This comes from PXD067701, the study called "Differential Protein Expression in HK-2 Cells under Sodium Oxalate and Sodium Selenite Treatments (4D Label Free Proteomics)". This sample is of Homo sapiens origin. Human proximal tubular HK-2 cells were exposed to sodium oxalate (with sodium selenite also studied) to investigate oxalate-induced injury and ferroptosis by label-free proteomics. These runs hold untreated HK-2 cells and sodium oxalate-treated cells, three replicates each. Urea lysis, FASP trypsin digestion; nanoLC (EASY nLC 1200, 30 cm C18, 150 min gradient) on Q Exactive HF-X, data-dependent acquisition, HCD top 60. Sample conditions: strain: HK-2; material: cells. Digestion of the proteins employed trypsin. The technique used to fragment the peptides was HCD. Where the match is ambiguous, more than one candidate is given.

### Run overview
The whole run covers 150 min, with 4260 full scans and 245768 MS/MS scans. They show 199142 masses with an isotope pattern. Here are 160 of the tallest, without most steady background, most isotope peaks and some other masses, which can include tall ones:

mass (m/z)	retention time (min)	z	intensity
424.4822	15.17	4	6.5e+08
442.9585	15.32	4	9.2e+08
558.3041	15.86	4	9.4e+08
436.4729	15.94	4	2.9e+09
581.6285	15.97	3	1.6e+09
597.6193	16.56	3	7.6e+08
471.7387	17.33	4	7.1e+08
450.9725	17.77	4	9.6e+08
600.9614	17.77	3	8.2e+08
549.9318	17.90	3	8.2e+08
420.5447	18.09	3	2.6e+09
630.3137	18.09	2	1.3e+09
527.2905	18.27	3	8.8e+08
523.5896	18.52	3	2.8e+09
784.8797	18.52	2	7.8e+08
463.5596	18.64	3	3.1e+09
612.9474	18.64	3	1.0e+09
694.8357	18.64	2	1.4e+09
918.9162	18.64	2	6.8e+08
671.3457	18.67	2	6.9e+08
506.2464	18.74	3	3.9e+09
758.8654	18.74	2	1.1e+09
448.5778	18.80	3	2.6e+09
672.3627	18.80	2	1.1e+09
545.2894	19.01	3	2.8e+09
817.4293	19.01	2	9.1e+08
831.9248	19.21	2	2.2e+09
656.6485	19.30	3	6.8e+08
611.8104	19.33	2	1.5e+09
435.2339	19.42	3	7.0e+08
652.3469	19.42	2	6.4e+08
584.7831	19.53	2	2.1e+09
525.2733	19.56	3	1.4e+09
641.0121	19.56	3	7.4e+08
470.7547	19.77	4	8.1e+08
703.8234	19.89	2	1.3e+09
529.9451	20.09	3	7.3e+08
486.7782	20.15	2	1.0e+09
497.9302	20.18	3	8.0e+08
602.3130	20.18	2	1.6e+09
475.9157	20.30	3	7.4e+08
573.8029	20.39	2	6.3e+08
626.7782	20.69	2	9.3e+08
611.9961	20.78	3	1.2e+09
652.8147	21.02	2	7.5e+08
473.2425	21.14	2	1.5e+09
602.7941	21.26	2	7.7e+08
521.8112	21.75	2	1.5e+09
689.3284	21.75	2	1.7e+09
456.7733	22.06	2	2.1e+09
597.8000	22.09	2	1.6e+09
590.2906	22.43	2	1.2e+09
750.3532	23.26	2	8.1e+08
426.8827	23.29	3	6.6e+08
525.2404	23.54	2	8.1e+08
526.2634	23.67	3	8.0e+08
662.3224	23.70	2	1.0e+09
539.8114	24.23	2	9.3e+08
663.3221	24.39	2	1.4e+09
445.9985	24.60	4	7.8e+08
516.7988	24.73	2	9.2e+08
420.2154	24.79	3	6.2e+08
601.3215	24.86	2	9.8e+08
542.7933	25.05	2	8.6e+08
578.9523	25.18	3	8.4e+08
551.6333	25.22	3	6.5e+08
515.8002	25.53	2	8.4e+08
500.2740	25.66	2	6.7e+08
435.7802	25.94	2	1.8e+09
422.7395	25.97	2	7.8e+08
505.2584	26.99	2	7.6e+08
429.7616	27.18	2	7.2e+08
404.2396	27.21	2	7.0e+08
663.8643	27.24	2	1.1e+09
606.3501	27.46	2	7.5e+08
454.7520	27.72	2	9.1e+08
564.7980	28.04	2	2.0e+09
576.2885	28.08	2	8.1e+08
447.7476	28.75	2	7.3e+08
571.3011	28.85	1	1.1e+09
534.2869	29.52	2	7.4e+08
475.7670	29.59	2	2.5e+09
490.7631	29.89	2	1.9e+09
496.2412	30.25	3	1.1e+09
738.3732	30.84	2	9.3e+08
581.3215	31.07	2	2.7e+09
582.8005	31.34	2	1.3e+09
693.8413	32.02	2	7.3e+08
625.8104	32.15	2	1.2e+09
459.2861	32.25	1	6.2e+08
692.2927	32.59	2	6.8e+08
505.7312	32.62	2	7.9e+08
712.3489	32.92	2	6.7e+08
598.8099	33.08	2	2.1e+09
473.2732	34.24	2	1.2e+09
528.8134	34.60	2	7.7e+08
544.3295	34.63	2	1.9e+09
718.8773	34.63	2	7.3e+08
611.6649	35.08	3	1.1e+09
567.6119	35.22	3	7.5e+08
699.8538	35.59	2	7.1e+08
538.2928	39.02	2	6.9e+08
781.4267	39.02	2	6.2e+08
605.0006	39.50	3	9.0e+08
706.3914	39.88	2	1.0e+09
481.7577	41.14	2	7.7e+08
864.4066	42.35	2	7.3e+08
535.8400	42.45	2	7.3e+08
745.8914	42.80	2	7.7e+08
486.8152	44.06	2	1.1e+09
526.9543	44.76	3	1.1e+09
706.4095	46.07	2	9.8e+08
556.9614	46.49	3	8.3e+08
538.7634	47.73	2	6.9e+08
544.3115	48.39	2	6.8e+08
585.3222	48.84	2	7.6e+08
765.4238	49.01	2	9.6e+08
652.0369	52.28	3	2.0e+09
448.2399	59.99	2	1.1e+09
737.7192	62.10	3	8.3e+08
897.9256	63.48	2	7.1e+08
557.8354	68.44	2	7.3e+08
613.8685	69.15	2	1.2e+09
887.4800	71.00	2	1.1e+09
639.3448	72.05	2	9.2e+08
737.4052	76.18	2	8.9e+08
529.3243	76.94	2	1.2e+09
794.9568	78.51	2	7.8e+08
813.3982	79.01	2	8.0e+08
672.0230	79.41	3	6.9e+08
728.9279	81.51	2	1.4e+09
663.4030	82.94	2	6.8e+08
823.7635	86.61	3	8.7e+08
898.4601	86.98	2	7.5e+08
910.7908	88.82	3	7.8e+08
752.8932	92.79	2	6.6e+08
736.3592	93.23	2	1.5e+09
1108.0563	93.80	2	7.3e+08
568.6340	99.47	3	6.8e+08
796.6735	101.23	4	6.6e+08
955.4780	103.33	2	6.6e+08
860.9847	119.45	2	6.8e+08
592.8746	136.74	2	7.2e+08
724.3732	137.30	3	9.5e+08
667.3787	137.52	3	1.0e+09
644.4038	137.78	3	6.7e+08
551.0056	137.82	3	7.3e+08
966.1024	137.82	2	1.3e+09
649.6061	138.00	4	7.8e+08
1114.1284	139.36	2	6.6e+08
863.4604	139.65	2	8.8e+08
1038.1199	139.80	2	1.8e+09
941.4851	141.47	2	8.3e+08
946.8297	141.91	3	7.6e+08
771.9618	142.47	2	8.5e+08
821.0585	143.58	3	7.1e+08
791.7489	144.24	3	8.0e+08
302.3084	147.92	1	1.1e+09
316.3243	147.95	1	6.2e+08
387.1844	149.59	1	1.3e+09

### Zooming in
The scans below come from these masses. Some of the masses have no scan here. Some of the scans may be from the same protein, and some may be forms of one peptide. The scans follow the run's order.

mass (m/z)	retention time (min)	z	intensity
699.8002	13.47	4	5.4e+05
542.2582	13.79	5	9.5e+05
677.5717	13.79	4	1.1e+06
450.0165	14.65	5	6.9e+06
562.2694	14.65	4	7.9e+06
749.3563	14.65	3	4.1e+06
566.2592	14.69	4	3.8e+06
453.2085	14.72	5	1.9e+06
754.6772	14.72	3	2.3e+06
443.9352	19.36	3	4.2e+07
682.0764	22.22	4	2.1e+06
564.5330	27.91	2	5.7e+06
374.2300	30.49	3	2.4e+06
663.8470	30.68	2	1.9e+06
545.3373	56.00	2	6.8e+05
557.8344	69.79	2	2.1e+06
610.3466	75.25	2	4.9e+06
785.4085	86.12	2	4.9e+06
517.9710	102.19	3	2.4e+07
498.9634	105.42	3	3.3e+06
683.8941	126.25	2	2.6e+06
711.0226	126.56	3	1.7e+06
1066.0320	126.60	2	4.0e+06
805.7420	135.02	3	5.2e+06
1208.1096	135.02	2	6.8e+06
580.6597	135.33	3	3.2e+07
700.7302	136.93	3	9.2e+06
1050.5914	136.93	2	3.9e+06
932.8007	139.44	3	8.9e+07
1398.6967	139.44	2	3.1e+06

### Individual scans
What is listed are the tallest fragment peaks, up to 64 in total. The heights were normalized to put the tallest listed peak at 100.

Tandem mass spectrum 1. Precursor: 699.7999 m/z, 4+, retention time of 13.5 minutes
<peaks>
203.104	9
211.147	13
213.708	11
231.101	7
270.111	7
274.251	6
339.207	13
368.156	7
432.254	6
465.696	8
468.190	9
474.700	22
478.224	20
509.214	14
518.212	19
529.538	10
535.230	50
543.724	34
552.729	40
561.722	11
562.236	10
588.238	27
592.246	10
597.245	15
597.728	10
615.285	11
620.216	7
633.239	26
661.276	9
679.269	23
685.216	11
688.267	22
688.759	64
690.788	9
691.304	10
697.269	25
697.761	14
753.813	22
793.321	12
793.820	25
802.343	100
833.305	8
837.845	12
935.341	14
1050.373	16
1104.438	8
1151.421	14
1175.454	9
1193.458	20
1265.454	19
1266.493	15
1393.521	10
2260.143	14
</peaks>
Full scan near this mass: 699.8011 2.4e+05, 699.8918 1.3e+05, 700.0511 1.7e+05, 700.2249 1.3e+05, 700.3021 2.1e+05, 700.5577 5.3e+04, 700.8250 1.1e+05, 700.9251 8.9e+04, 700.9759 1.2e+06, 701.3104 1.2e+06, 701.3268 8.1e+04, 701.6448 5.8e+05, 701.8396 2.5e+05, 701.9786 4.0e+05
Putative IDs: {"TEHSHSPGDSSAPIQNTDC[+57.0215]C[+57.0215]HSSER": "99%"}
From: Zinc finger protein Rlf (RLF, Q13129)
Peaks accounted for:
| m/z | ion |
|---|---|
| 203.104 | a2 |
| 231.101 | b2 |
| 270.111 | int PGD |
| 368.156 | b3 |
| 465.696 | b9-H2O^2+ |
| 474.700 | b9^2+ |
| 478.224 | y4 |
| 509.214 | b10-H2O^2+ |
| 518.212 | b10^2+ |
| 535.230 | y13^3+ |
| 552.729 | b11-H2O^2+ |
| 561.722 | b11^2+ |
| 588.238 | b12-H2O^2+ |
| 592.246 | b5 |
| 597.245 | b12^2+ |
| 615.285 | y5 |
| 633.239 | y10^2+ |
| 661.276 | b6-H2O |
| 679.269 | b6 |
| 688.267 | y11-H2O^2+ |
| 688.759 | y11-NH3^2+ |
| 697.269 | y11^2+ |
| 753.813 | y12^2+ |
| 793.321 | y13-H2O^2+ |
| 793.820 | y13-NH3^2+ |
| 802.343 | y13^2+ |
| 837.845 | y14^2+ |
| 935.341 | y7 |
| 1050.373 | y8 |
| 1104.438 | b11-H2O |
| 1151.421 | y9 |
| 1175.454 | b12-H2O |
| 1265.454 | y10 |
| 1393.521 | y11 |

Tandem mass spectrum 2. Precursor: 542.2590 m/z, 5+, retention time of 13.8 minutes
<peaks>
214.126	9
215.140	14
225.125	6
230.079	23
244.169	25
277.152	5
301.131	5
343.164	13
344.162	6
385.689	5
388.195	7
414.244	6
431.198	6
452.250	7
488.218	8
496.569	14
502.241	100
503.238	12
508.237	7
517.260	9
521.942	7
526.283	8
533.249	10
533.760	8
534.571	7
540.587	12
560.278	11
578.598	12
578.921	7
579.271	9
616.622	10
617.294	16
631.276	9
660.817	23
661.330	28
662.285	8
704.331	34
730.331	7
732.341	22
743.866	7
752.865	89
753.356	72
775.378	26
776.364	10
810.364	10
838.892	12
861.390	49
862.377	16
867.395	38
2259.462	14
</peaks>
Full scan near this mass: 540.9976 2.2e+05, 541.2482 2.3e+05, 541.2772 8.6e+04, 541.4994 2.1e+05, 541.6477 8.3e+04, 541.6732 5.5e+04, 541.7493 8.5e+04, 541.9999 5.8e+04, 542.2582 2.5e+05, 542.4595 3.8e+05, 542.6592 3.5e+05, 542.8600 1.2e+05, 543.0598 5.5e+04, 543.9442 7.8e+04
Putative IDs: {"LKGDC[+57.0215]SAELGGDPSSNSEKPHC[+57.0215]HPK": "99%"}
From: Zinc finger protein Rlf (RLF, Q13129)
Peaks accounted for:
| m/z | ion |
|---|---|
| 230.079 | int GGD |
| 244.169 | y2 |
| 343.164 | int LGGD |
| 388.195 | y6^2+ |
| 414.244 | b4 |
| 431.198 | b8^2+ |
| 502.241 | y13^3+ |
| 508.237 | y8-NH3^2+ |
| 540.587 | y14^3+ |
| 560.278 | y9^2+ |
| 578.598 | y16^3+ |
| 617.294 | y10^2+ |
| 660.817 | y11^2+ |
| 704.331 | y12^2+ |
| 732.341 | b7 |
| 743.866 | y13-H2O^2+ |
| 752.865 | y13^2+ |
| 775.378 | y6 |
| 810.364 | y14^2+ |
| 838.892 | y15^2+ |
| 861.390 | b8 |
| 867.395 | y16^2+ |

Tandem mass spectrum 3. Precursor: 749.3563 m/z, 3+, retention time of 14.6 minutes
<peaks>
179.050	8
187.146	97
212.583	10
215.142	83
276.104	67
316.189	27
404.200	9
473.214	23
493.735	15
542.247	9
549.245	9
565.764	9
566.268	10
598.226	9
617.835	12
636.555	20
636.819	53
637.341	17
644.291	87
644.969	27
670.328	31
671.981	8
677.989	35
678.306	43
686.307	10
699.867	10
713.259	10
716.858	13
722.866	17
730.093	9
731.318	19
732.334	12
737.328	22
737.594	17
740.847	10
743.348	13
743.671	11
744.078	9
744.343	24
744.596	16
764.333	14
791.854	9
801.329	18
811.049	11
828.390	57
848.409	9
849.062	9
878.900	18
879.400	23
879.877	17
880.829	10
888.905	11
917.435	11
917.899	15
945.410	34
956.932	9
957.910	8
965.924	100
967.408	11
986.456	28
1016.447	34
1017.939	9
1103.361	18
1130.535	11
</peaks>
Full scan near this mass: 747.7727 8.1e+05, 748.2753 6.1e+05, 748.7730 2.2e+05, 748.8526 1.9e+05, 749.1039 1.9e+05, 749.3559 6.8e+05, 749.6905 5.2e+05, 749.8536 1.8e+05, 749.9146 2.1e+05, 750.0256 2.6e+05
Putative IDs: {"TLTPGGHAEHDGKPFC[+57.0215]HKPC[+57.0215]": "90%"}
From: Cysteine-rich protein 2 (CRIP2, P52943)
Peaks accounted for:
| m/z | ion |
|---|---|
| 179.050 | y1 |
| 187.146 | a2 |
| 215.142 | b2 |
| 276.104 | y2 |
| 316.189 | b3 |
| 404.200 | y3 |
| 473.214 | y7^2+ |
| 549.245 | int PGGHAE |
| 565.764 | y9^2+ |
| 566.268 | y9^2+ isotope |
| 644.291 | y17^3+ |
| 743.348 | p-H2O^3+ |
| 743.671 | p-NH3^3+ |
| 791.854 | y13^2+ |
| 879.877 | y15-H2O^2+ |
| 888.905 | y15^2+ |
| 945.410 | y7 |
| 956.932 | y17-H2O^2+ |
| 965.924 | y17^2+ |
| 1016.447 | y18^2+ |
| 1130.535 | y9 |

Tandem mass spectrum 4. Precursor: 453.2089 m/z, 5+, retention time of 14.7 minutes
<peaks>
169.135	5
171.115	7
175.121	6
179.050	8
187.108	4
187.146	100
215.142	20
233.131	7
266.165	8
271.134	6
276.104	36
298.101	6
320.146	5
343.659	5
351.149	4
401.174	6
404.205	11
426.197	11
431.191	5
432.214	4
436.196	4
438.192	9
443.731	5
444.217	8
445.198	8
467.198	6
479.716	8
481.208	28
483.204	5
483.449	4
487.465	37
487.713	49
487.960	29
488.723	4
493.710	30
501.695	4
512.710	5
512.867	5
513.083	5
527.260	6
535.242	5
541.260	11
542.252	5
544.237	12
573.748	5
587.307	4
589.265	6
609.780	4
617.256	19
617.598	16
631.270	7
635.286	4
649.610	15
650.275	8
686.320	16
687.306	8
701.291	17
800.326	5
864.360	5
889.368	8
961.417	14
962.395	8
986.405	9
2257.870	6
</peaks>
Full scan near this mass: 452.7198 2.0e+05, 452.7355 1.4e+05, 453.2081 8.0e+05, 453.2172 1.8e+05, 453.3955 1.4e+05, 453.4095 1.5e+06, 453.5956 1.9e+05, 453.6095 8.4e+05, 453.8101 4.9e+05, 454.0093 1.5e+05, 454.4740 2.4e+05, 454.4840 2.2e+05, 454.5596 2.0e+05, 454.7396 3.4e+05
Putative IDs: {"TLTPGGHAEHDGQPYC[+57.0215]HKPC[+57.0215]": "99%"}
From: Cysteine-rich protein 2 (CRIP2, P52943)
Peaks accounted for:
| m/z | ion |
|---|---|
| 179.050 | y1 |
| 187.146 | a2 |
| 215.142 | b2 |
| 271.134 | y4^2+ |
| 276.104 | y2 |
| 351.149 | y5^2+ |
| 404.205 | y3 |
| 426.197 | int C[+57.0215]HK |
| 481.208 | y7^2+ |
| 541.260 | y4 |
| 573.748 | y9^2+ |
| 617.256 | y16^3+ |
| 631.270 | y10^2+ |
| 649.610 | y17^3+ |
| 701.291 | y5 |
| 864.360 | y6 |
| 961.417 | y7 |

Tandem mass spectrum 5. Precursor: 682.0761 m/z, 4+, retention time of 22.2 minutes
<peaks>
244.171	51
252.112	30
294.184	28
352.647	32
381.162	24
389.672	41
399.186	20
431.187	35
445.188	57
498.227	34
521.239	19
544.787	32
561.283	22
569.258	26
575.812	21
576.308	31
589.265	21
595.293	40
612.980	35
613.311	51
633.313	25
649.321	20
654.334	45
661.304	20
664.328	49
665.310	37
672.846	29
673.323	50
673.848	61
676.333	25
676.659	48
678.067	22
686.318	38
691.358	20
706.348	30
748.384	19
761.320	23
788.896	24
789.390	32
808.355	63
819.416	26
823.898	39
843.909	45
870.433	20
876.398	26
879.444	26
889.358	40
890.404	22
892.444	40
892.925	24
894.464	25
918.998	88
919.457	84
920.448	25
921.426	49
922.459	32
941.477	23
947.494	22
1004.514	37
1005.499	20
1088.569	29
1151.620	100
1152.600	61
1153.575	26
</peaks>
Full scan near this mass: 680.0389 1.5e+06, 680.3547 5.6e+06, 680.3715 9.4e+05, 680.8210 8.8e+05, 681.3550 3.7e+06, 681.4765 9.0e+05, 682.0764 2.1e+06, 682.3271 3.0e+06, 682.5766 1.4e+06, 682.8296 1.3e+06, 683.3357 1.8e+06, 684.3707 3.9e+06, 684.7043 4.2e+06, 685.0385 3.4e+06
Putative IDs: {"GGHAEHDGQPYC[+57.0215]HKPC[+57.0215]YGILFGPK": "90%"}
From: Cysteine-rich protein 2 (CRIP2, P52943)
Peaks accounted for:
| m/z | ion |
|---|---|
| 244.171 | y2 |
| 252.112 | b3 |
| 352.647 | b7^2+ |
| 381.162 | b8^2+ |
| 445.188 | b9^2+ |
| 576.308 | y10^2+ |
| 589.265 | b6 |
| 612.980 | y15^3+ |
| 613.311 | y15^3+ isotope |
| 761.320 | b8 |
| 788.896 | y13^2+ |
| 870.433 | y14^2+ |
| 889.358 | b9 |
| 1151.620 | y10 |

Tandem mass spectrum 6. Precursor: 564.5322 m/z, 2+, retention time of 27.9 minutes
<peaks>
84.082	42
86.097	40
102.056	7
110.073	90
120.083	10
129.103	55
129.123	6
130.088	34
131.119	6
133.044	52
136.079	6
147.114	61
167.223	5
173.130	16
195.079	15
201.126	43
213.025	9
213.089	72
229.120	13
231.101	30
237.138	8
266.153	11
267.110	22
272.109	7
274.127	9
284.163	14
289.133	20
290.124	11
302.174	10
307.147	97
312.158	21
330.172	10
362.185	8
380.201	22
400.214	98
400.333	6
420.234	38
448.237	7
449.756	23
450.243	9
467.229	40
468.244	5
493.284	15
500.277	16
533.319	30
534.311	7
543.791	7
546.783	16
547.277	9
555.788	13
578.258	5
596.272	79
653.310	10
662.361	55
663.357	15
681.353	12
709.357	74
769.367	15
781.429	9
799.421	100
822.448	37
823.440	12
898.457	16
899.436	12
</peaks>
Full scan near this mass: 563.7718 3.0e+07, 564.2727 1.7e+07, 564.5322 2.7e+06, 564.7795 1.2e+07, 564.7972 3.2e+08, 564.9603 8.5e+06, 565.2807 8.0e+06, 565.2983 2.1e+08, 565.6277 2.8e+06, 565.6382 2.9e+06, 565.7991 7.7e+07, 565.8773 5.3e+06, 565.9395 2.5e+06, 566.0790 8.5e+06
Putative IDs: none found

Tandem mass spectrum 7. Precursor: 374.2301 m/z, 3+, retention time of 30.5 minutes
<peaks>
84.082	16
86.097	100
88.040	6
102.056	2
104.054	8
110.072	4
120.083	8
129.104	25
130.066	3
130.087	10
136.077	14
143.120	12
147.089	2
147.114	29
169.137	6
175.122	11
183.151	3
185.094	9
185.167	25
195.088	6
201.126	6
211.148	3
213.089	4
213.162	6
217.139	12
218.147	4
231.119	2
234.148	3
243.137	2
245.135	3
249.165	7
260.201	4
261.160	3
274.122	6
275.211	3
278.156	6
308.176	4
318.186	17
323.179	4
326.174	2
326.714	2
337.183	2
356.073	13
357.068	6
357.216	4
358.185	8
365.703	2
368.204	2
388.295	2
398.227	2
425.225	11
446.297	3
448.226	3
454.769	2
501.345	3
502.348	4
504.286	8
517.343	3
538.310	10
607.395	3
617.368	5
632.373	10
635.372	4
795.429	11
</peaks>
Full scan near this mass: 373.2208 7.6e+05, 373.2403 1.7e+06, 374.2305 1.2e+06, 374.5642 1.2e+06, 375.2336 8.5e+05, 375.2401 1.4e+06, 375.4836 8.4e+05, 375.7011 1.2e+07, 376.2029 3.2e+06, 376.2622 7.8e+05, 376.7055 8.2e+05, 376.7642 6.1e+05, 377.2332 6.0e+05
Putative IDs: {"LVLYDEIKK": "50%", "LVLYDELKK": "50%"}
From: ADP/ATP translocase 2 (SLC25A5, P05141) (or a close relative)
Peaks accounted for (best match):
| m/z | ion |
|---|---|
| 84.082 | Imm-K-NH3 |
| 86.097 | Imm-L/I |
| 88.040 | Imm-D |
| 102.056 | Imm-E |
| 129.104 | y1-H2O |
| 130.087 | y1-NH3 |
| 136.077 | Imm-Y |
| 147.114 | y1 |
| 185.167 | a2 |
| 213.162 | b2 |
| 243.137 | int EI |
| 275.211 | y2 |
| 308.176 | y5-NH3^2+ |
| 388.295 | y3 |
| 398.227 | y6^2+ |
| 454.769 | y7^2+ |
| 504.286 | y8^2+ |
| 517.343 | y4 |
| 632.373 | y5 |
| 795.429 | y6 |

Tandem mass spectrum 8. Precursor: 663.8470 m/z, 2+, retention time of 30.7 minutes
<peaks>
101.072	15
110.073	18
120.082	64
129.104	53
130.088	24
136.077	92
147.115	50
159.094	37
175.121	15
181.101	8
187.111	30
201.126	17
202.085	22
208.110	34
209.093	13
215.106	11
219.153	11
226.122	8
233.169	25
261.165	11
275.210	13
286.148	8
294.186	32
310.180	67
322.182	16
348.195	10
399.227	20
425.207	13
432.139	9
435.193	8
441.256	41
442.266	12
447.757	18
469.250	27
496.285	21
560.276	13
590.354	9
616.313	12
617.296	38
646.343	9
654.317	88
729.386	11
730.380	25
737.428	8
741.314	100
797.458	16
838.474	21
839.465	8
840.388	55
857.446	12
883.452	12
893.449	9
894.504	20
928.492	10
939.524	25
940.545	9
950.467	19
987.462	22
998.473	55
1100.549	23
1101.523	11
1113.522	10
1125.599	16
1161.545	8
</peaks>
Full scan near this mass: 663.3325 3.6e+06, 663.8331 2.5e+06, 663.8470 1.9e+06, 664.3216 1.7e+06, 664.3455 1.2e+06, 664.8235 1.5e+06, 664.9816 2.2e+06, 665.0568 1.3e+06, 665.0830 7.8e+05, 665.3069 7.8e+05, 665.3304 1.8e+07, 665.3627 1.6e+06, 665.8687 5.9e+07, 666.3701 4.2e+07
Putative IDs: {"NSKNVDVEFFK": "70%"}
From: Microtubule-associated protein 1B (MAP1B, P46821), if the peptide is right
Peaks accounted for:
| m/z | ion |
|---|---|
| 120.082 | Imm-F |
| 129.104 | y1-H2O |
| 130.088 | y1-NH3 |
| 147.115 | y1 |
| 202.085 | b2 |
| 294.186 | y2 |
| 441.256 | y3 |
| 1125.599 | y9 |

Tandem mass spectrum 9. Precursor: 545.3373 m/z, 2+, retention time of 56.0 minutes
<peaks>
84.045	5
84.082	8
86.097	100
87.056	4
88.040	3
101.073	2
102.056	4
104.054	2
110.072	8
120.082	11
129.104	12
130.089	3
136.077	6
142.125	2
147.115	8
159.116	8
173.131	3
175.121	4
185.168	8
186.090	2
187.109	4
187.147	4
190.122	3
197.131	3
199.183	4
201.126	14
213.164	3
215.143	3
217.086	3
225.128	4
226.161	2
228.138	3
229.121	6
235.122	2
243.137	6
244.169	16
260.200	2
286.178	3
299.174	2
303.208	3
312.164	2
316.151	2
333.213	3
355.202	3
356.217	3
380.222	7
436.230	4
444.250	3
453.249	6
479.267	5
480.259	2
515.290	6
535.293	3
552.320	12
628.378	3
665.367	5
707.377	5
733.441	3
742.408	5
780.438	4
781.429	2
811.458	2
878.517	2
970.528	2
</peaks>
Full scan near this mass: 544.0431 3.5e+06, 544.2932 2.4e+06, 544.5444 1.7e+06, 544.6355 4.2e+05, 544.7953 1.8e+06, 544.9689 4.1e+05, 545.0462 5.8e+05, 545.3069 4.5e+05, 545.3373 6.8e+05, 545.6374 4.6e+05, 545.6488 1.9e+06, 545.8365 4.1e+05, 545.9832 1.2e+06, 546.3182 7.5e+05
Putative IDs: not identified

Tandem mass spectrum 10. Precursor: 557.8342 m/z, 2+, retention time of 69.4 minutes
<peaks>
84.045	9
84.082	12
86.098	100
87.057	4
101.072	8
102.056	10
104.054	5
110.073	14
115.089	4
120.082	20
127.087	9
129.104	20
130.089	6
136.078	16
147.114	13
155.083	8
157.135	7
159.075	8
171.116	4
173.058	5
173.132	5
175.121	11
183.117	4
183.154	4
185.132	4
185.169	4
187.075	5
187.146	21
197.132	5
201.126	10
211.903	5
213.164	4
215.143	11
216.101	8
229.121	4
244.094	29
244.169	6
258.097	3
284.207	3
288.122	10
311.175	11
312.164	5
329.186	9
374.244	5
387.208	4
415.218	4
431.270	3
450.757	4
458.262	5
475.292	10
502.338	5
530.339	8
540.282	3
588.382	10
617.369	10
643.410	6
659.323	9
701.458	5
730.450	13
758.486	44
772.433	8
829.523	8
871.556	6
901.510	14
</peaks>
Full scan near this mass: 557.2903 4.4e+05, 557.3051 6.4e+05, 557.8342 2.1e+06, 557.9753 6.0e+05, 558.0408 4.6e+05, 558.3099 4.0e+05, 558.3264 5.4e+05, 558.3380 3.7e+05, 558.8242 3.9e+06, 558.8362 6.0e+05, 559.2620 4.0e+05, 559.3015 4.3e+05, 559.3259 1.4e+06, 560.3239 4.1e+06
Putative IDs: {"VDAQLLTVQK": "90%"}
From: E3 ubiquitin-protein ligase BRE1B (RNF40, O75150)
Peaks accounted for:
| m/z | ion |
|---|---|
| 84.045 | Imm-Q-NH3 |
| 84.082 | Imm-K-NH3 |
| 86.098 | Imm-L/I |
| 101.072 | Imm-Q |
| 129.104 | y1-H2O |
| 130.089 | y1-NH3 |
| 147.114 | y1 |
| 311.175 | int TVQ-H2O |
| 329.186 | int TVQ |
| 374.244 | y3 |
| 458.262 | y4-NH3 |
| 475.292 | y4 |
| 588.382 | y5 |
| 701.458 | y6 |
| 829.523 | y7 |

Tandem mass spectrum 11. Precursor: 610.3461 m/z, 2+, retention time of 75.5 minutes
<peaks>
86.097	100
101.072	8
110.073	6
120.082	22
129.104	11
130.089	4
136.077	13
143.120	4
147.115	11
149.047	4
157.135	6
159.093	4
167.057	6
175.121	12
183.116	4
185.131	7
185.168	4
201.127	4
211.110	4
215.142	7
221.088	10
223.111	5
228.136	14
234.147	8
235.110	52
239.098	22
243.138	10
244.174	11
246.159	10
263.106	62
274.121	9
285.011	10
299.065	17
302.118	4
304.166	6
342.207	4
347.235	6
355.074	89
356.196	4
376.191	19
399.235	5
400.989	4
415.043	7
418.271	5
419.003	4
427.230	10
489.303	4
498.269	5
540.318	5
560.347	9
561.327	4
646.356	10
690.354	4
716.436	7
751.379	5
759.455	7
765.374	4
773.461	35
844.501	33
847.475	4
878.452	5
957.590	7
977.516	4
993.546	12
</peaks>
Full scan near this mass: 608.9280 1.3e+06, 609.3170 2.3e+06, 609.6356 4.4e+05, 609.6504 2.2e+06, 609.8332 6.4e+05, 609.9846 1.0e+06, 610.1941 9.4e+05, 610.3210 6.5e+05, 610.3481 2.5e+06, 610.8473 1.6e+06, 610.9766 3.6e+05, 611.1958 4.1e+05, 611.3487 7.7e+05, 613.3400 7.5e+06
Putative IDs: {"DFLAGGVAAAISK": "99%"}
From: ADP/ATP translocase 2 (SLC25A5, P05141)
Peaks accounted for:
| m/z | ion |
|---|---|
| 86.097 | Imm-L/I |
| 120.082 | Imm-F |
| 129.104 | y1-H2O |
| 130.089 | y1-NH3 |
| 147.115 | y1 |
| 157.135 | int LA-CO |
| 183.116 | int IS-H2O |
| 185.131 | int LA |
| 201.127 | int IS |
| 228.136 | int GVA |
| 234.147 | y2 |
| 235.110 | a2 |
| 263.106 | b2 |
| 347.235 | y3 |
| 376.191 | b3 |
| 418.271 | y4 |
| 489.303 | y5 |
| 560.347 | y6 |
| 716.436 | y8 |
| 773.461 | y9 |
| 844.501 | y10 |
| 957.590 | y11 |

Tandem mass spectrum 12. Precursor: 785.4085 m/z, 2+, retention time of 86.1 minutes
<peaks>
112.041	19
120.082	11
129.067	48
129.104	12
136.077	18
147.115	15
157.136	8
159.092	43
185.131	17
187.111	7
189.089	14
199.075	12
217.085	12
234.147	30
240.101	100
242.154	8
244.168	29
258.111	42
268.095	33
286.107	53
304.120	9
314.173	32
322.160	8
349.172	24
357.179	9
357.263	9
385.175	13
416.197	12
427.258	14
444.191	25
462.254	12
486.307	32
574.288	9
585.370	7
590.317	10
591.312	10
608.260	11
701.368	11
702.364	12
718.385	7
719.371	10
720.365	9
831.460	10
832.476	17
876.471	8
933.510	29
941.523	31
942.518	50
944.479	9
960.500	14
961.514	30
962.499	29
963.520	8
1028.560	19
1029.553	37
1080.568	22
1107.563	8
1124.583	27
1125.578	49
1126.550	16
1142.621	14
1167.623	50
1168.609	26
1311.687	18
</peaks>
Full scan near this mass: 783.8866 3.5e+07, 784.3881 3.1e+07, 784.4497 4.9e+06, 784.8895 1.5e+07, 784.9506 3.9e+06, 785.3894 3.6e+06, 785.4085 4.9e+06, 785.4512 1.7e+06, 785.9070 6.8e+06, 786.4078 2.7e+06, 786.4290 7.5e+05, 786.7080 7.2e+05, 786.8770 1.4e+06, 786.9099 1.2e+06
Putative IDs: {"DTSVSFGYQLDLPK": "99%"}
From: Mitochondrial import receptor subunit TOM40 homolog (TOMM40, O96008)
Peaks accounted for:
| m/z | ion |
|---|---|
| 120.082 | Imm-F |
| 129.104 | y1-H2O |
| 136.077 | Imm-Y |
| 147.115 | y1 |
| 189.089 | a2 |
| 199.075 | b2-H2O |
| 217.085 | b2 |
| 244.168 | y2 |
| 286.107 | b3-H2O |
| 304.120 | b3 |
| 357.179 | int QLD |
| 385.175 | b4-H2O |
| 585.370 | y5 |
| 719.371 | y13-NH3^2+ |
| 876.471 | y7 |
| 933.510 | y8 |
| 1080.568 | y9 |
| 1167.623 | y10 |

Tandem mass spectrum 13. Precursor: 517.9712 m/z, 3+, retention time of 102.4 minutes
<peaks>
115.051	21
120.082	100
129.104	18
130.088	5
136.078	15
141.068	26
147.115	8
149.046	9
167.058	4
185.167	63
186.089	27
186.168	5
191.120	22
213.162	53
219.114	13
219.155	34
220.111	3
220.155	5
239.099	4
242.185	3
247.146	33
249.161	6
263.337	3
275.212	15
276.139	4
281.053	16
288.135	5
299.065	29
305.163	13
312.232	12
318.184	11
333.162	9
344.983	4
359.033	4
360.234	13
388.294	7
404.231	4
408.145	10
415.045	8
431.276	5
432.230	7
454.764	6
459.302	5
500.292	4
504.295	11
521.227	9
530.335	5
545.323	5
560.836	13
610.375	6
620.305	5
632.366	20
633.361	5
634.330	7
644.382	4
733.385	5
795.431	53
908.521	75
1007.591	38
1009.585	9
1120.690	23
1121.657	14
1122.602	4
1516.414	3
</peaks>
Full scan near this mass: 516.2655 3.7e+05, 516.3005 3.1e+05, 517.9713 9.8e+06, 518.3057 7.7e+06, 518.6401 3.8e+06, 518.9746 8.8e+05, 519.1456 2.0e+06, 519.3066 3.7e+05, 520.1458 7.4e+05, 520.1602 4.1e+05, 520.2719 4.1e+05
Putative IDs: {"GGAFVLVLYDEIKK": "50%", "GGAFVLVLYDELKK": "50%"}
From: ADP/ATP translocase 2 (SLC25A5, P05141) (or a close relative)
Peaks accounted for (best match):
| m/z | ion |
|---|---|
| 115.051 | b2 |
| 120.082 | Imm-F |
| 129.104 | y1-H2O |
| 130.088 | y1-NH3 |
| 136.078 | Imm-Y |
| 147.115 | y1 |
| 185.167 | int VL-CO |
| 186.089 | b3 |
| 186.168 | int VL-CO isotope |
| 191.120 | int AF-CO |
| 213.162 | int VL |
| 219.114 | int AF |
| 247.146 | int FV |
| 275.212 | y2 |
| 276.139 | int GAF |
| 305.163 | a4 |
| 312.232 | int VLV |
| 318.184 | int AFV |
| 333.162 | b4 |
| 360.234 | int FVL |
| 388.294 | y3 |
| 404.231 | a5 |
| 408.145 | int YDE |
| 432.230 | b5 |
| 454.764 | y7^2+ |
| 459.302 | int FVLV |
| 504.295 | y8^2+ |
| 521.227 | int LYDE |
| 545.323 | b6 |
| 560.836 | y9^2+ |
| 610.375 | y10^2+ |
| 632.366 | y5 |
| 644.382 | b7 |
| 795.431 | y6 |
| 908.521 | y7 |
| 1007.591 | y8 |
| 1120.690 | y9 |

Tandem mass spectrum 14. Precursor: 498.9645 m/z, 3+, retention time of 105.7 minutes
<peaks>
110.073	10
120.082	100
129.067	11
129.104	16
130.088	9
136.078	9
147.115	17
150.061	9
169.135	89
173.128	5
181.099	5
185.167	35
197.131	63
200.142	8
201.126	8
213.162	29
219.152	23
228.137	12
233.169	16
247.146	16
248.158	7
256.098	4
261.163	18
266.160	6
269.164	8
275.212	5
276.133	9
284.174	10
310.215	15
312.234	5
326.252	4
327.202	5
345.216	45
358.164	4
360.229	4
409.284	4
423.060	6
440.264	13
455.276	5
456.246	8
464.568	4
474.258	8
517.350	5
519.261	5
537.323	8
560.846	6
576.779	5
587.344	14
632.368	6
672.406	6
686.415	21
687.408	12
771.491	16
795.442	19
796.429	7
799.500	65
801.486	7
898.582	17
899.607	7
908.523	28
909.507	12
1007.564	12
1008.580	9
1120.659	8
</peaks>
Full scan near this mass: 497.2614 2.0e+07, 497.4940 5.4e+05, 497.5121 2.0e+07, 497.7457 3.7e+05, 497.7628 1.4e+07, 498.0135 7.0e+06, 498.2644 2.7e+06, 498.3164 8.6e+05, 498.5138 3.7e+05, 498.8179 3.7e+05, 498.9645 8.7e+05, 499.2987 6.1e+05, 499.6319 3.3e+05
Putative IDs: {"GAFVLVLYDEIKK": "50%", "GAFVLVLYDELKK": "50%"}
From: ADP/ATP translocase 2 (SLC25A5, P05141) (or a close relative)
Peaks accounted for (best match):
| m/z | ion |
|---|---|
| 120.082 | Imm-F |
| 129.067 | b2 |
| 129.104 | y1-H2O |
| 130.088 | y1-NH3 |
| 136.078 | Imm-Y |
| 147.115 | y1 |
| 275.212 | y2 |
| 276.133 | b3 |
| 358.164 | int DEI |
| 360.229 | int FVL |
| 560.846 | y9^2+ |
| 587.344 | b6 |
| 632.368 | y5 |
| 795.442 | y6 |
| 908.523 | y7 |
| 1007.564 | y8 |
| 1120.659 | y9 |

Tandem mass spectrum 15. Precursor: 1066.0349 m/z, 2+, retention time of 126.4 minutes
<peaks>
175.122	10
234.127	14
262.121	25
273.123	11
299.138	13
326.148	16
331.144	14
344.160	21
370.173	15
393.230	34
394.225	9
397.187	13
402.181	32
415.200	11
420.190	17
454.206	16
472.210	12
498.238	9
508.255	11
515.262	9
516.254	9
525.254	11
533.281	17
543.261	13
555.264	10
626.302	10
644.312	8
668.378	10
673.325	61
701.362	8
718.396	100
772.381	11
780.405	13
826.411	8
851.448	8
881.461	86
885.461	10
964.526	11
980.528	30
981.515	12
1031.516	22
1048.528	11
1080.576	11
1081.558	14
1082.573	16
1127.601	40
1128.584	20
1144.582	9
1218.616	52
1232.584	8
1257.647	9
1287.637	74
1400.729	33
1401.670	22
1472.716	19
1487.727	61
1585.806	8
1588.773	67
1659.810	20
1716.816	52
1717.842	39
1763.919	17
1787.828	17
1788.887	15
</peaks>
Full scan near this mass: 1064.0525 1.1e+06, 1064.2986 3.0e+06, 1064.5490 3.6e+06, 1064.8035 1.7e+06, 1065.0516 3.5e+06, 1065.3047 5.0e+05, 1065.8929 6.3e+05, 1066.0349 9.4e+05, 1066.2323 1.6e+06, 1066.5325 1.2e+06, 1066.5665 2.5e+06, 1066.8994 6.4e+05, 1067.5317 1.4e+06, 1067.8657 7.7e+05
Putative IDs: {"ASGGAAGATSLC[+57.0215]FVYPLDFAR": "99%"}
From: ADP/ATP translocase 2 (SLC25A5, P05141) (or a close relative)
Peaks accounted for:
| m/z | ion |
|---|---|
| 175.122 | y1 |
| 273.123 | b4 |
| 326.148 | b5-H2O |
| 344.160 | b5 |
| 393.230 | y3 |
| 397.187 | b6-H2O |
| 415.200 | b6 |
| 454.206 | b7-H2O |
| 472.210 | b7 |
| 508.255 | y4 |
| 515.262 | a8 |
| 525.254 | b8-H2O |
| 543.261 | b8 |
| 626.302 | b9-H2O |
| 644.312 | b9 |
| 701.362 | y6-NH3 |
| 718.396 | y6 |
| 826.411 | b11-H2O |
| 881.461 | y7 |
| 885.461 | y16-H2O^2+ |
| 980.528 | y8 |
| 1127.601 | y9 |
| 1232.584 | b14-H2O |
| 1287.637 | y10 |
| 1400.729 | y11 |
| 1487.727 | y12 |
| 1588.773 | y13 |
| 1659.810 | y14 |
| 1716.816 | y15 |

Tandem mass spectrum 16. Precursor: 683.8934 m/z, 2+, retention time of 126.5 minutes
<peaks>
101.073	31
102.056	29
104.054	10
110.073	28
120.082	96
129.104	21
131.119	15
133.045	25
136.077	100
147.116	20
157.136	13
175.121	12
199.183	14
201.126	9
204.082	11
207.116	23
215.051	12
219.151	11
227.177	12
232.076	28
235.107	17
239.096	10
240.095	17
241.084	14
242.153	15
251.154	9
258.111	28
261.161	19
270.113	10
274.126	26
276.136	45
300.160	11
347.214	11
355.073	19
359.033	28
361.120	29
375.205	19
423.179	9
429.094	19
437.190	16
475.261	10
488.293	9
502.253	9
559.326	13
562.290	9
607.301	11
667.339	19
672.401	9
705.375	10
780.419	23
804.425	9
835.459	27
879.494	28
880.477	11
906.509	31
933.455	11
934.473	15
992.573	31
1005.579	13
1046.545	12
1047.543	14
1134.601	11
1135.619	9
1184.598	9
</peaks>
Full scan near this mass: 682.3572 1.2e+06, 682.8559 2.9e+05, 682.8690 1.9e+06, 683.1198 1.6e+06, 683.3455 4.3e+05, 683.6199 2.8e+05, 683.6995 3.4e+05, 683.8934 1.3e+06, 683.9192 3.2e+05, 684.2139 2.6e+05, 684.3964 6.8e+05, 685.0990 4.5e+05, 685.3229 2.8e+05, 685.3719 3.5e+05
Putative IDs: {"GAFVLVLYDEIK": "45%", "GAFVLVLYDELK": "45%"}
From: ADP/ATP translocase 2 (SLC25A5, P05141) (or a close relative)
Peaks accounted for (best match):
| m/z | ion |
|---|---|
| 101.073 | a2 |
| 102.056 | Imm-E |
| 120.082 | Imm-F |
| 129.104 | y1-H2O |
| 136.077 | Imm-Y |
| 147.116 | y1 |
| 276.136 | b3 |
| 375.205 | b4 |
| 488.293 | b5 |
| 667.339 | y5 |
| 780.419 | y6 |
| 879.494 | y7 |
| 992.573 | y8 |

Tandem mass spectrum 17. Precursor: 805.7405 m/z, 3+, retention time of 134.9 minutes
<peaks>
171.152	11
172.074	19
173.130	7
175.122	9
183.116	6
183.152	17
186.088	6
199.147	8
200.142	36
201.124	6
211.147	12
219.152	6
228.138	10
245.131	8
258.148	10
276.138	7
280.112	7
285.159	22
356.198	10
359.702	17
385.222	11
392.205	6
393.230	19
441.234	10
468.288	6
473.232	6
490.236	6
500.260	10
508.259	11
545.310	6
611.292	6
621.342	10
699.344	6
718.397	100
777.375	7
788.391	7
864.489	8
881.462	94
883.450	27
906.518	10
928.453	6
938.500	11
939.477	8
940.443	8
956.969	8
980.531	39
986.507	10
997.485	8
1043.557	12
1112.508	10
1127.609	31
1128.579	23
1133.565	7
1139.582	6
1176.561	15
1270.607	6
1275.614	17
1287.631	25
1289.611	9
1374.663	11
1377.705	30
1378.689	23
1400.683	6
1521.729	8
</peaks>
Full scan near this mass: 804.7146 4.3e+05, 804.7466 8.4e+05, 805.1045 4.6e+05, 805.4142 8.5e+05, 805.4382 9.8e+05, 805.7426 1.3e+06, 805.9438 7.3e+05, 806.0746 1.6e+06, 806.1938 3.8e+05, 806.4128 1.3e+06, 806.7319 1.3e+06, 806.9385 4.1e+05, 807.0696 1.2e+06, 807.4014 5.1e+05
Relative to scan 15, this peptide measures about 284.14 Da heavier. The peaks in common include that scan's y1, y3, y4, y6, y7, y8, y9 and y10. Shifted by that mass: that scan's b6 to 699.344 (b9 here), b9 to 928.453 (b12 here).
Putative IDs: {"GNLASGGAAGATSLC[+57.0215]FVYPLDFAR": "99%"}
From: ADP/ATP translocase 2 (SLC25A5, P05141) (or a close relative)
Peaks accounted for:
| m/z | ion |
|---|---|
| 172.074 | b2 |
| 173.130 | int SL-CO |
| 175.122 | y1 |
| 183.116 | int SL-H2O |
| 183.152 | int PL-CO |
| 186.088 | int GGA |
| 200.142 | int NL-CO |
| 201.124 | int SL |
| 211.147 | int PL |
| 228.138 | int NL |
| 285.159 | b3 |
| 356.198 | b4 |
| 359.702 | y6^2+ |
| 393.230 | y3 |
| 441.234 | y7^2+ |
| 508.259 | y4 |
| 611.292 | b8-NH3 |
| 621.342 | y5 |
| 699.344 | b9 |
| 718.397 | y6 |
| 881.462 | y7 |
| 928.453 | b12 |
| 980.531 | y8 |
| 997.485 | b13-H2O |
| 1127.609 | y9 |
| 1128.579 | b14 |
| 1270.607 | b15-H2O |
| 1287.631 | y10 |

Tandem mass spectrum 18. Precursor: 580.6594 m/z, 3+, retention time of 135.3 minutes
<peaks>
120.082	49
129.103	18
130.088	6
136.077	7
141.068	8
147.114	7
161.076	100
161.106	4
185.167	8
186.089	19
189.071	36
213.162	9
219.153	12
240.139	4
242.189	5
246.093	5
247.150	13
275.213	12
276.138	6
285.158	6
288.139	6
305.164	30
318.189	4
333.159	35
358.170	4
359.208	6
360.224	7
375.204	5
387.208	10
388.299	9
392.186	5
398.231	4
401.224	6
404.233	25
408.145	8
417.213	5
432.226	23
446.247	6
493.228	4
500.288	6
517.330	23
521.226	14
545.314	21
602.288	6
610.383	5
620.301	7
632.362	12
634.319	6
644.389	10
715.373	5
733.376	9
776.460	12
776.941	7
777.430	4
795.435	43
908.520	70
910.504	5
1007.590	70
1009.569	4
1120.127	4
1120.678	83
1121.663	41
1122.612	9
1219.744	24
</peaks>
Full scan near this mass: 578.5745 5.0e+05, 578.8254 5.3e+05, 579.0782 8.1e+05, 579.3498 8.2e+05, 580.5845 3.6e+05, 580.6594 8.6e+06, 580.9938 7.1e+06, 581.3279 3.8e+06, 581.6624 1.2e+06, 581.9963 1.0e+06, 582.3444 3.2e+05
Putative IDs: {"GMGGAFVLVLYDEIKK": "65%", "GMGGAFVLVLYDELKK": "35%"}
From: ADP/ATP translocase 2 (SLC25A5, P05141) (or a close relative)
Peaks accounted for (best match):
| m/z | ion |
|---|---|
| 120.082 | Imm-F |
| 129.103 | y1-H2O |
| 130.088 | y1-NH3 |
| 136.077 | Imm-Y |
| 147.114 | y1 |
| 161.076 | a2 |
| 185.167 | int VL-CO |
| 186.089 | int GGA |
| 189.071 | b2 |
| 213.162 | int VL |
| 219.153 | int FV-CO |
| 242.189 | int IK |
| 246.093 | b3 |
| 247.150 | int FV |
| 275.213 | y2 |
| 276.138 | int GAF |
| 333.159 | int GGAF |
| 375.204 | int GAFV |
| 388.299 | y3 |
| 392.186 | int LYD |
| 408.145 | int YDE |
| 446.247 | y7-NH3^2+ |
| 493.228 | a6 |
| 517.330 | y4 |
| 521.226 | b6 |
| 602.288 | b7-H2O |
| 610.383 | y10^2+ |
| 620.301 | b7 |
| 632.362 | y5 |
| 715.373 | b8-H2O |
| 733.376 | b8 |
| 776.460 | y14^2+ |
| 777.430 | y6-H2O |
| 795.435 | y6 |
| 908.520 | y7 |
| 1007.590 | y8 |
| 1120.678 | y9 |
| 1219.744 | y10 |

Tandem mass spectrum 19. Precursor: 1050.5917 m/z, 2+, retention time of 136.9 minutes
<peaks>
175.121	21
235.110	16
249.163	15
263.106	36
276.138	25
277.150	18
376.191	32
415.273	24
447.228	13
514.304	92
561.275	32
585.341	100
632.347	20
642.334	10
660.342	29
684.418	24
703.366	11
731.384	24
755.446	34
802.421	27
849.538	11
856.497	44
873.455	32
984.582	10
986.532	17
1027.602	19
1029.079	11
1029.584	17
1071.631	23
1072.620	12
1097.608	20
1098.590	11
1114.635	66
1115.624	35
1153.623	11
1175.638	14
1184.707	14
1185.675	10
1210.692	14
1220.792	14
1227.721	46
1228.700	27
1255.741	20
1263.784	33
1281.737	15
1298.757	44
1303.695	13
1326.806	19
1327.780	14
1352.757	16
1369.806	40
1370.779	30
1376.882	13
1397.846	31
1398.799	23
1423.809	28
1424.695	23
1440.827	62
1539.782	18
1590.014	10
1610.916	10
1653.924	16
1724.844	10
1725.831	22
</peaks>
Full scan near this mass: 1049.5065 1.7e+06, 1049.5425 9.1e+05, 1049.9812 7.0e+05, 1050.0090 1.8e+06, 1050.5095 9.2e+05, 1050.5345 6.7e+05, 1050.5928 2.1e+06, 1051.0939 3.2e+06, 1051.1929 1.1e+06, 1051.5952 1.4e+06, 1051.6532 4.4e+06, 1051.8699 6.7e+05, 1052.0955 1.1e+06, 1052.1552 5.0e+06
Relative to scan 11, this peptide measures about 880.49 Da heavier. Recurring here: scan 11's b2 and b3. Moved by the same mass: that scan's y1 to 1027.602 (y9 here), y2 to 1114.635 (y10 here), y3 to 1227.721 (y11 here), y4 to 1298.757 (y12 here), y5 to 1369.806 (y13 here).
Putative IDs: {"DFLAGGVAAAISK[+43.0058]TAVAPIER": "90%"}
From: ADP/ATP translocase 2 (SLC25A5, P05141)
Peaks accounted for:
| m/z | ion |
|---|---|
| 175.121 | y1 |
| 235.110 | a2 |
| 263.106 | b2 |
| 376.191 | b3 |
| 447.228 | b4 |
| 514.304 | y4 |
| 561.275 | b6 |
| 585.341 | y5 |
| 632.347 | a7 |
| 642.334 | b7-H2O |
| 660.342 | b7 |
| 684.418 | y6 |
| 731.384 | b8 |
| 755.446 | y7 |
| 802.421 | b9 |
| 856.497 | y8 |
| 873.455 | b10 |
| 986.532 | b11 |
| 1027.602 | y9 |
| 1097.608 | y10-NH3 |
| 1114.635 | y10 |
| 1210.692 | y11-NH3 |
| 1227.721 | y11 |
| 1281.737 | y12-NH3 |
| 1298.757 | y12 |
| 1352.757 | y13-NH3 |
| 1369.806 | y13 |
| 1423.809 | y14-NH3 |
| 1440.827 | y14 |

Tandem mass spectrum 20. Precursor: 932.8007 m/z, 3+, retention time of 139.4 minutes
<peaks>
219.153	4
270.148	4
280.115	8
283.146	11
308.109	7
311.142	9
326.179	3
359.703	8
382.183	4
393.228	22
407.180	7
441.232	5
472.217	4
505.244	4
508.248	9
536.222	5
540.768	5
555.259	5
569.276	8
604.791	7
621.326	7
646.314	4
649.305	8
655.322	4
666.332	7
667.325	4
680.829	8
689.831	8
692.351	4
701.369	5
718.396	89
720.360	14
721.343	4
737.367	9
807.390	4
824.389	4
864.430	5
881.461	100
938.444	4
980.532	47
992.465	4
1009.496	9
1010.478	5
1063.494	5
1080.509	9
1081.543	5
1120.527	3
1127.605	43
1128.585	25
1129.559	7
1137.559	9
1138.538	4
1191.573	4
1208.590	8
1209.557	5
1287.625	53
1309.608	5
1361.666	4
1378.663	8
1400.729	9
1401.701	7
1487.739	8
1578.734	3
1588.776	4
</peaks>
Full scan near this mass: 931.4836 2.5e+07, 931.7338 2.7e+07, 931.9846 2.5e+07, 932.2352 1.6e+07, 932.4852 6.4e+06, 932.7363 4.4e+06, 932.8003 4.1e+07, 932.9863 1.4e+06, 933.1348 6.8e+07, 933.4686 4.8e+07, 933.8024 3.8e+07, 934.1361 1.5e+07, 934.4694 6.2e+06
Relative to scan 17, the neutral mass is about 381.18 Da heavier. Recurring here: scan 17's y4, y6, y6^2+, y7, y7^2+, y8, y9 and y10. Moved by the same mass: scan 17's b3 to 666.332 (b6 here), b4 to 737.367 (b7 here), b9 to 1080.509 (b12 here), b12 to 1309.608 (b15 here).
Putative IDs: {"YFAGNLASGGAAGATSLC[+57.0215]FVYPLDFAR": "99%"}
From: ADP/ATP translocase 2 (SLC25A5, P05141) (or a close relative)
Peaks accounted for:
| m/z | ion |
|---|---|
| 280.115 | int C[+57.0215]F-CO |
| 283.146 | a2 |
| 308.109 | int C[+57.0215]F |
| 311.142 | b2 |
| 359.703 | y6^2+ |
| 382.183 | b3 |
| 393.228 | y3 |
| 407.180 | int C[+57.0215]FV |
| 441.232 | y7^2+ |
| 508.248 | y4 |
| 536.222 | b5-NH3 |
| 621.326 | y5 |
| 649.305 | b6-NH3 |
| 666.332 | b6 |
| 692.351 | y11-NH3^2+ |
| 701.369 | y6-NH3 |
| 718.396 | y6 |
| 737.367 | b7 |
| 824.389 | b8 |
| 864.430 | y7-NH3 |
| 881.461 | y7 |
| 938.444 | b10 |
| 980.532 | y8 |
| 992.465 | b11-NH3 |
| 1009.496 | b11 |
| 1063.494 | b12-NH3 |
| 1080.509 | b12 |
| 1120.527 | b13-NH3 |
| 1127.605 | y9 |
| 1137.559 | b13 |
| 1191.573 | b14-NH3 |
| 1208.590 | b14 |
| 1287.625 | y10 |
| 1309.608 | b15 |
| 1378.663 | b16-H2O |
| 1400.729 | y11 |
| 1487.739 | y12 |
| 1588.776 | y13 |

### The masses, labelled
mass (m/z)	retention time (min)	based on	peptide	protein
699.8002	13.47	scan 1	TEHSHSPGDSSAPIQNTDC[+57.0215]C[+57.0215]HSSER	RLF
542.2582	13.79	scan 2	LKGDC[+57.0215]SAELGGDPSSNSEKPHC[+57.0215]HPK	RLF
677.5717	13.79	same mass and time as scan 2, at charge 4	LKGDC[+57.0215]SAELGGDPSSNSEKPHC[+57.0215]HPK	RLF
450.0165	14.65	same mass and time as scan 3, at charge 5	TLTPGGHAEHDGKPFC[+57.0215]HKPC[+57.0215]	CRIP2
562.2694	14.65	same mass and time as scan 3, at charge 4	TLTPGGHAEHDGKPFC[+57.0215]HKPC[+57.0215]	CRIP2
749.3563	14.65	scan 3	TLTPGGHAEHDGKPFC[+57.0215]HKPC[+57.0215]	CRIP2
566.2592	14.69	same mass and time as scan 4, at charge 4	TLTPGGHAEHDGQPYC[+57.0215]HKPC[+57.0215]	CRIP2
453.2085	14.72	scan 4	TLTPGGHAEHDGQPYC[+57.0215]HKPC[+57.0215]	CRIP2
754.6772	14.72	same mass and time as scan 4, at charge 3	TLTPGGHAEHDGQPYC[+57.0215]HKPC[+57.0215]	CRIP2
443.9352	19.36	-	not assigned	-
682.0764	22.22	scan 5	GGHAEHDGQPYC[+57.0215]HKPC[+57.0215]YGILFGPK	CRIP2
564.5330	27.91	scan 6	not assigned	-
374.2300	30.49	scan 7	LVLYDEIKK (I or L uncertain)	SLC25A5 (or a close relative)
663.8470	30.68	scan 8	NSKNVDVEFFK (uncertain)	MAP1B, if the peptide is right
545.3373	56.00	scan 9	not assigned	-
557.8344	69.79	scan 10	VDAQLLTVQK	RNF40
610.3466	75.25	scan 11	DFLAGGVAAAISK	SLC25A5
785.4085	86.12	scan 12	DTSVSFGYQLDLPK	TOMM40
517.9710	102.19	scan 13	GGAFVLVLYDEIKK (I or L uncertain)	SLC25A5 (or a close relative)
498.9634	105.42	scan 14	GAFVLVLYDEIKK (I or L uncertain)	SLC25A5 (or a close relative)
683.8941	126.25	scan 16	GAFVLVLYDEIK (I or L uncertain)	SLC25A5 (or a close relative)
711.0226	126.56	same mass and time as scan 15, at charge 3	ASGGAAGATSLC[+57.0215]FVYPLDFAR	SLC25A5 (or a close relative)
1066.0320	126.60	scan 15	ASGGAAGATSLC[+57.0215]FVYPLDFAR	SLC25A5 (or a close relative)
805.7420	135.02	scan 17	GNLASGGAAGATSLC[+57.0215]FVYPLDFAR	SLC25A5 (or a close relative)
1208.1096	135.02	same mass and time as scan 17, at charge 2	GNLASGGAAGATSLC[+57.0215]FVYPLDFAR	SLC25A5 (or a close relative)
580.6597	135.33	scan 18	GMGGAFVLVLYDEIKK (I or L uncertain)	SLC25A5 (or a close relative)
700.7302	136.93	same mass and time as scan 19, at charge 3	DFLAGGVAAAISK[+43.0058]TAVAPIER	SLC25A5
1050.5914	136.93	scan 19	DFLAGGVAAAISK[+43.0058]TAVAPIER	SLC25A5
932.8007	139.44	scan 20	YFAGNLASGGAAGATSLC[+57.0215]FVYPLDFAR	SLC25A5 (or a close relative)
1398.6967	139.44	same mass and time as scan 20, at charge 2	YFAGNLASGGAAGATSLC[+57.0215]FVYPLDFAR	SLC25A5 (or a close relative)

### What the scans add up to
- Scans 1 and 2: 2 peptides of Zinc finger protein Rlf (RLF, Q13129). These scans cover residues 1223-1247 and 1623-1647 of its 1914 residues.
- Scans 3, 4 and 5: 3 peptides of Cysteine-rich protein 2 (CRIP2, P52943). These scans cover residues 38-57 and 159-186 of its 208 residues.
- Scans 7, 11, 13, 14, 15, 16, 17, 18, 19 and 20: 10 peptides of ADP/ATP translocase 2 (SLC25A5, P05141). These scans cover residues 11-31, 112-138 and 281-296 of its 298 residues. 8 of the peptides could also come from a close relative.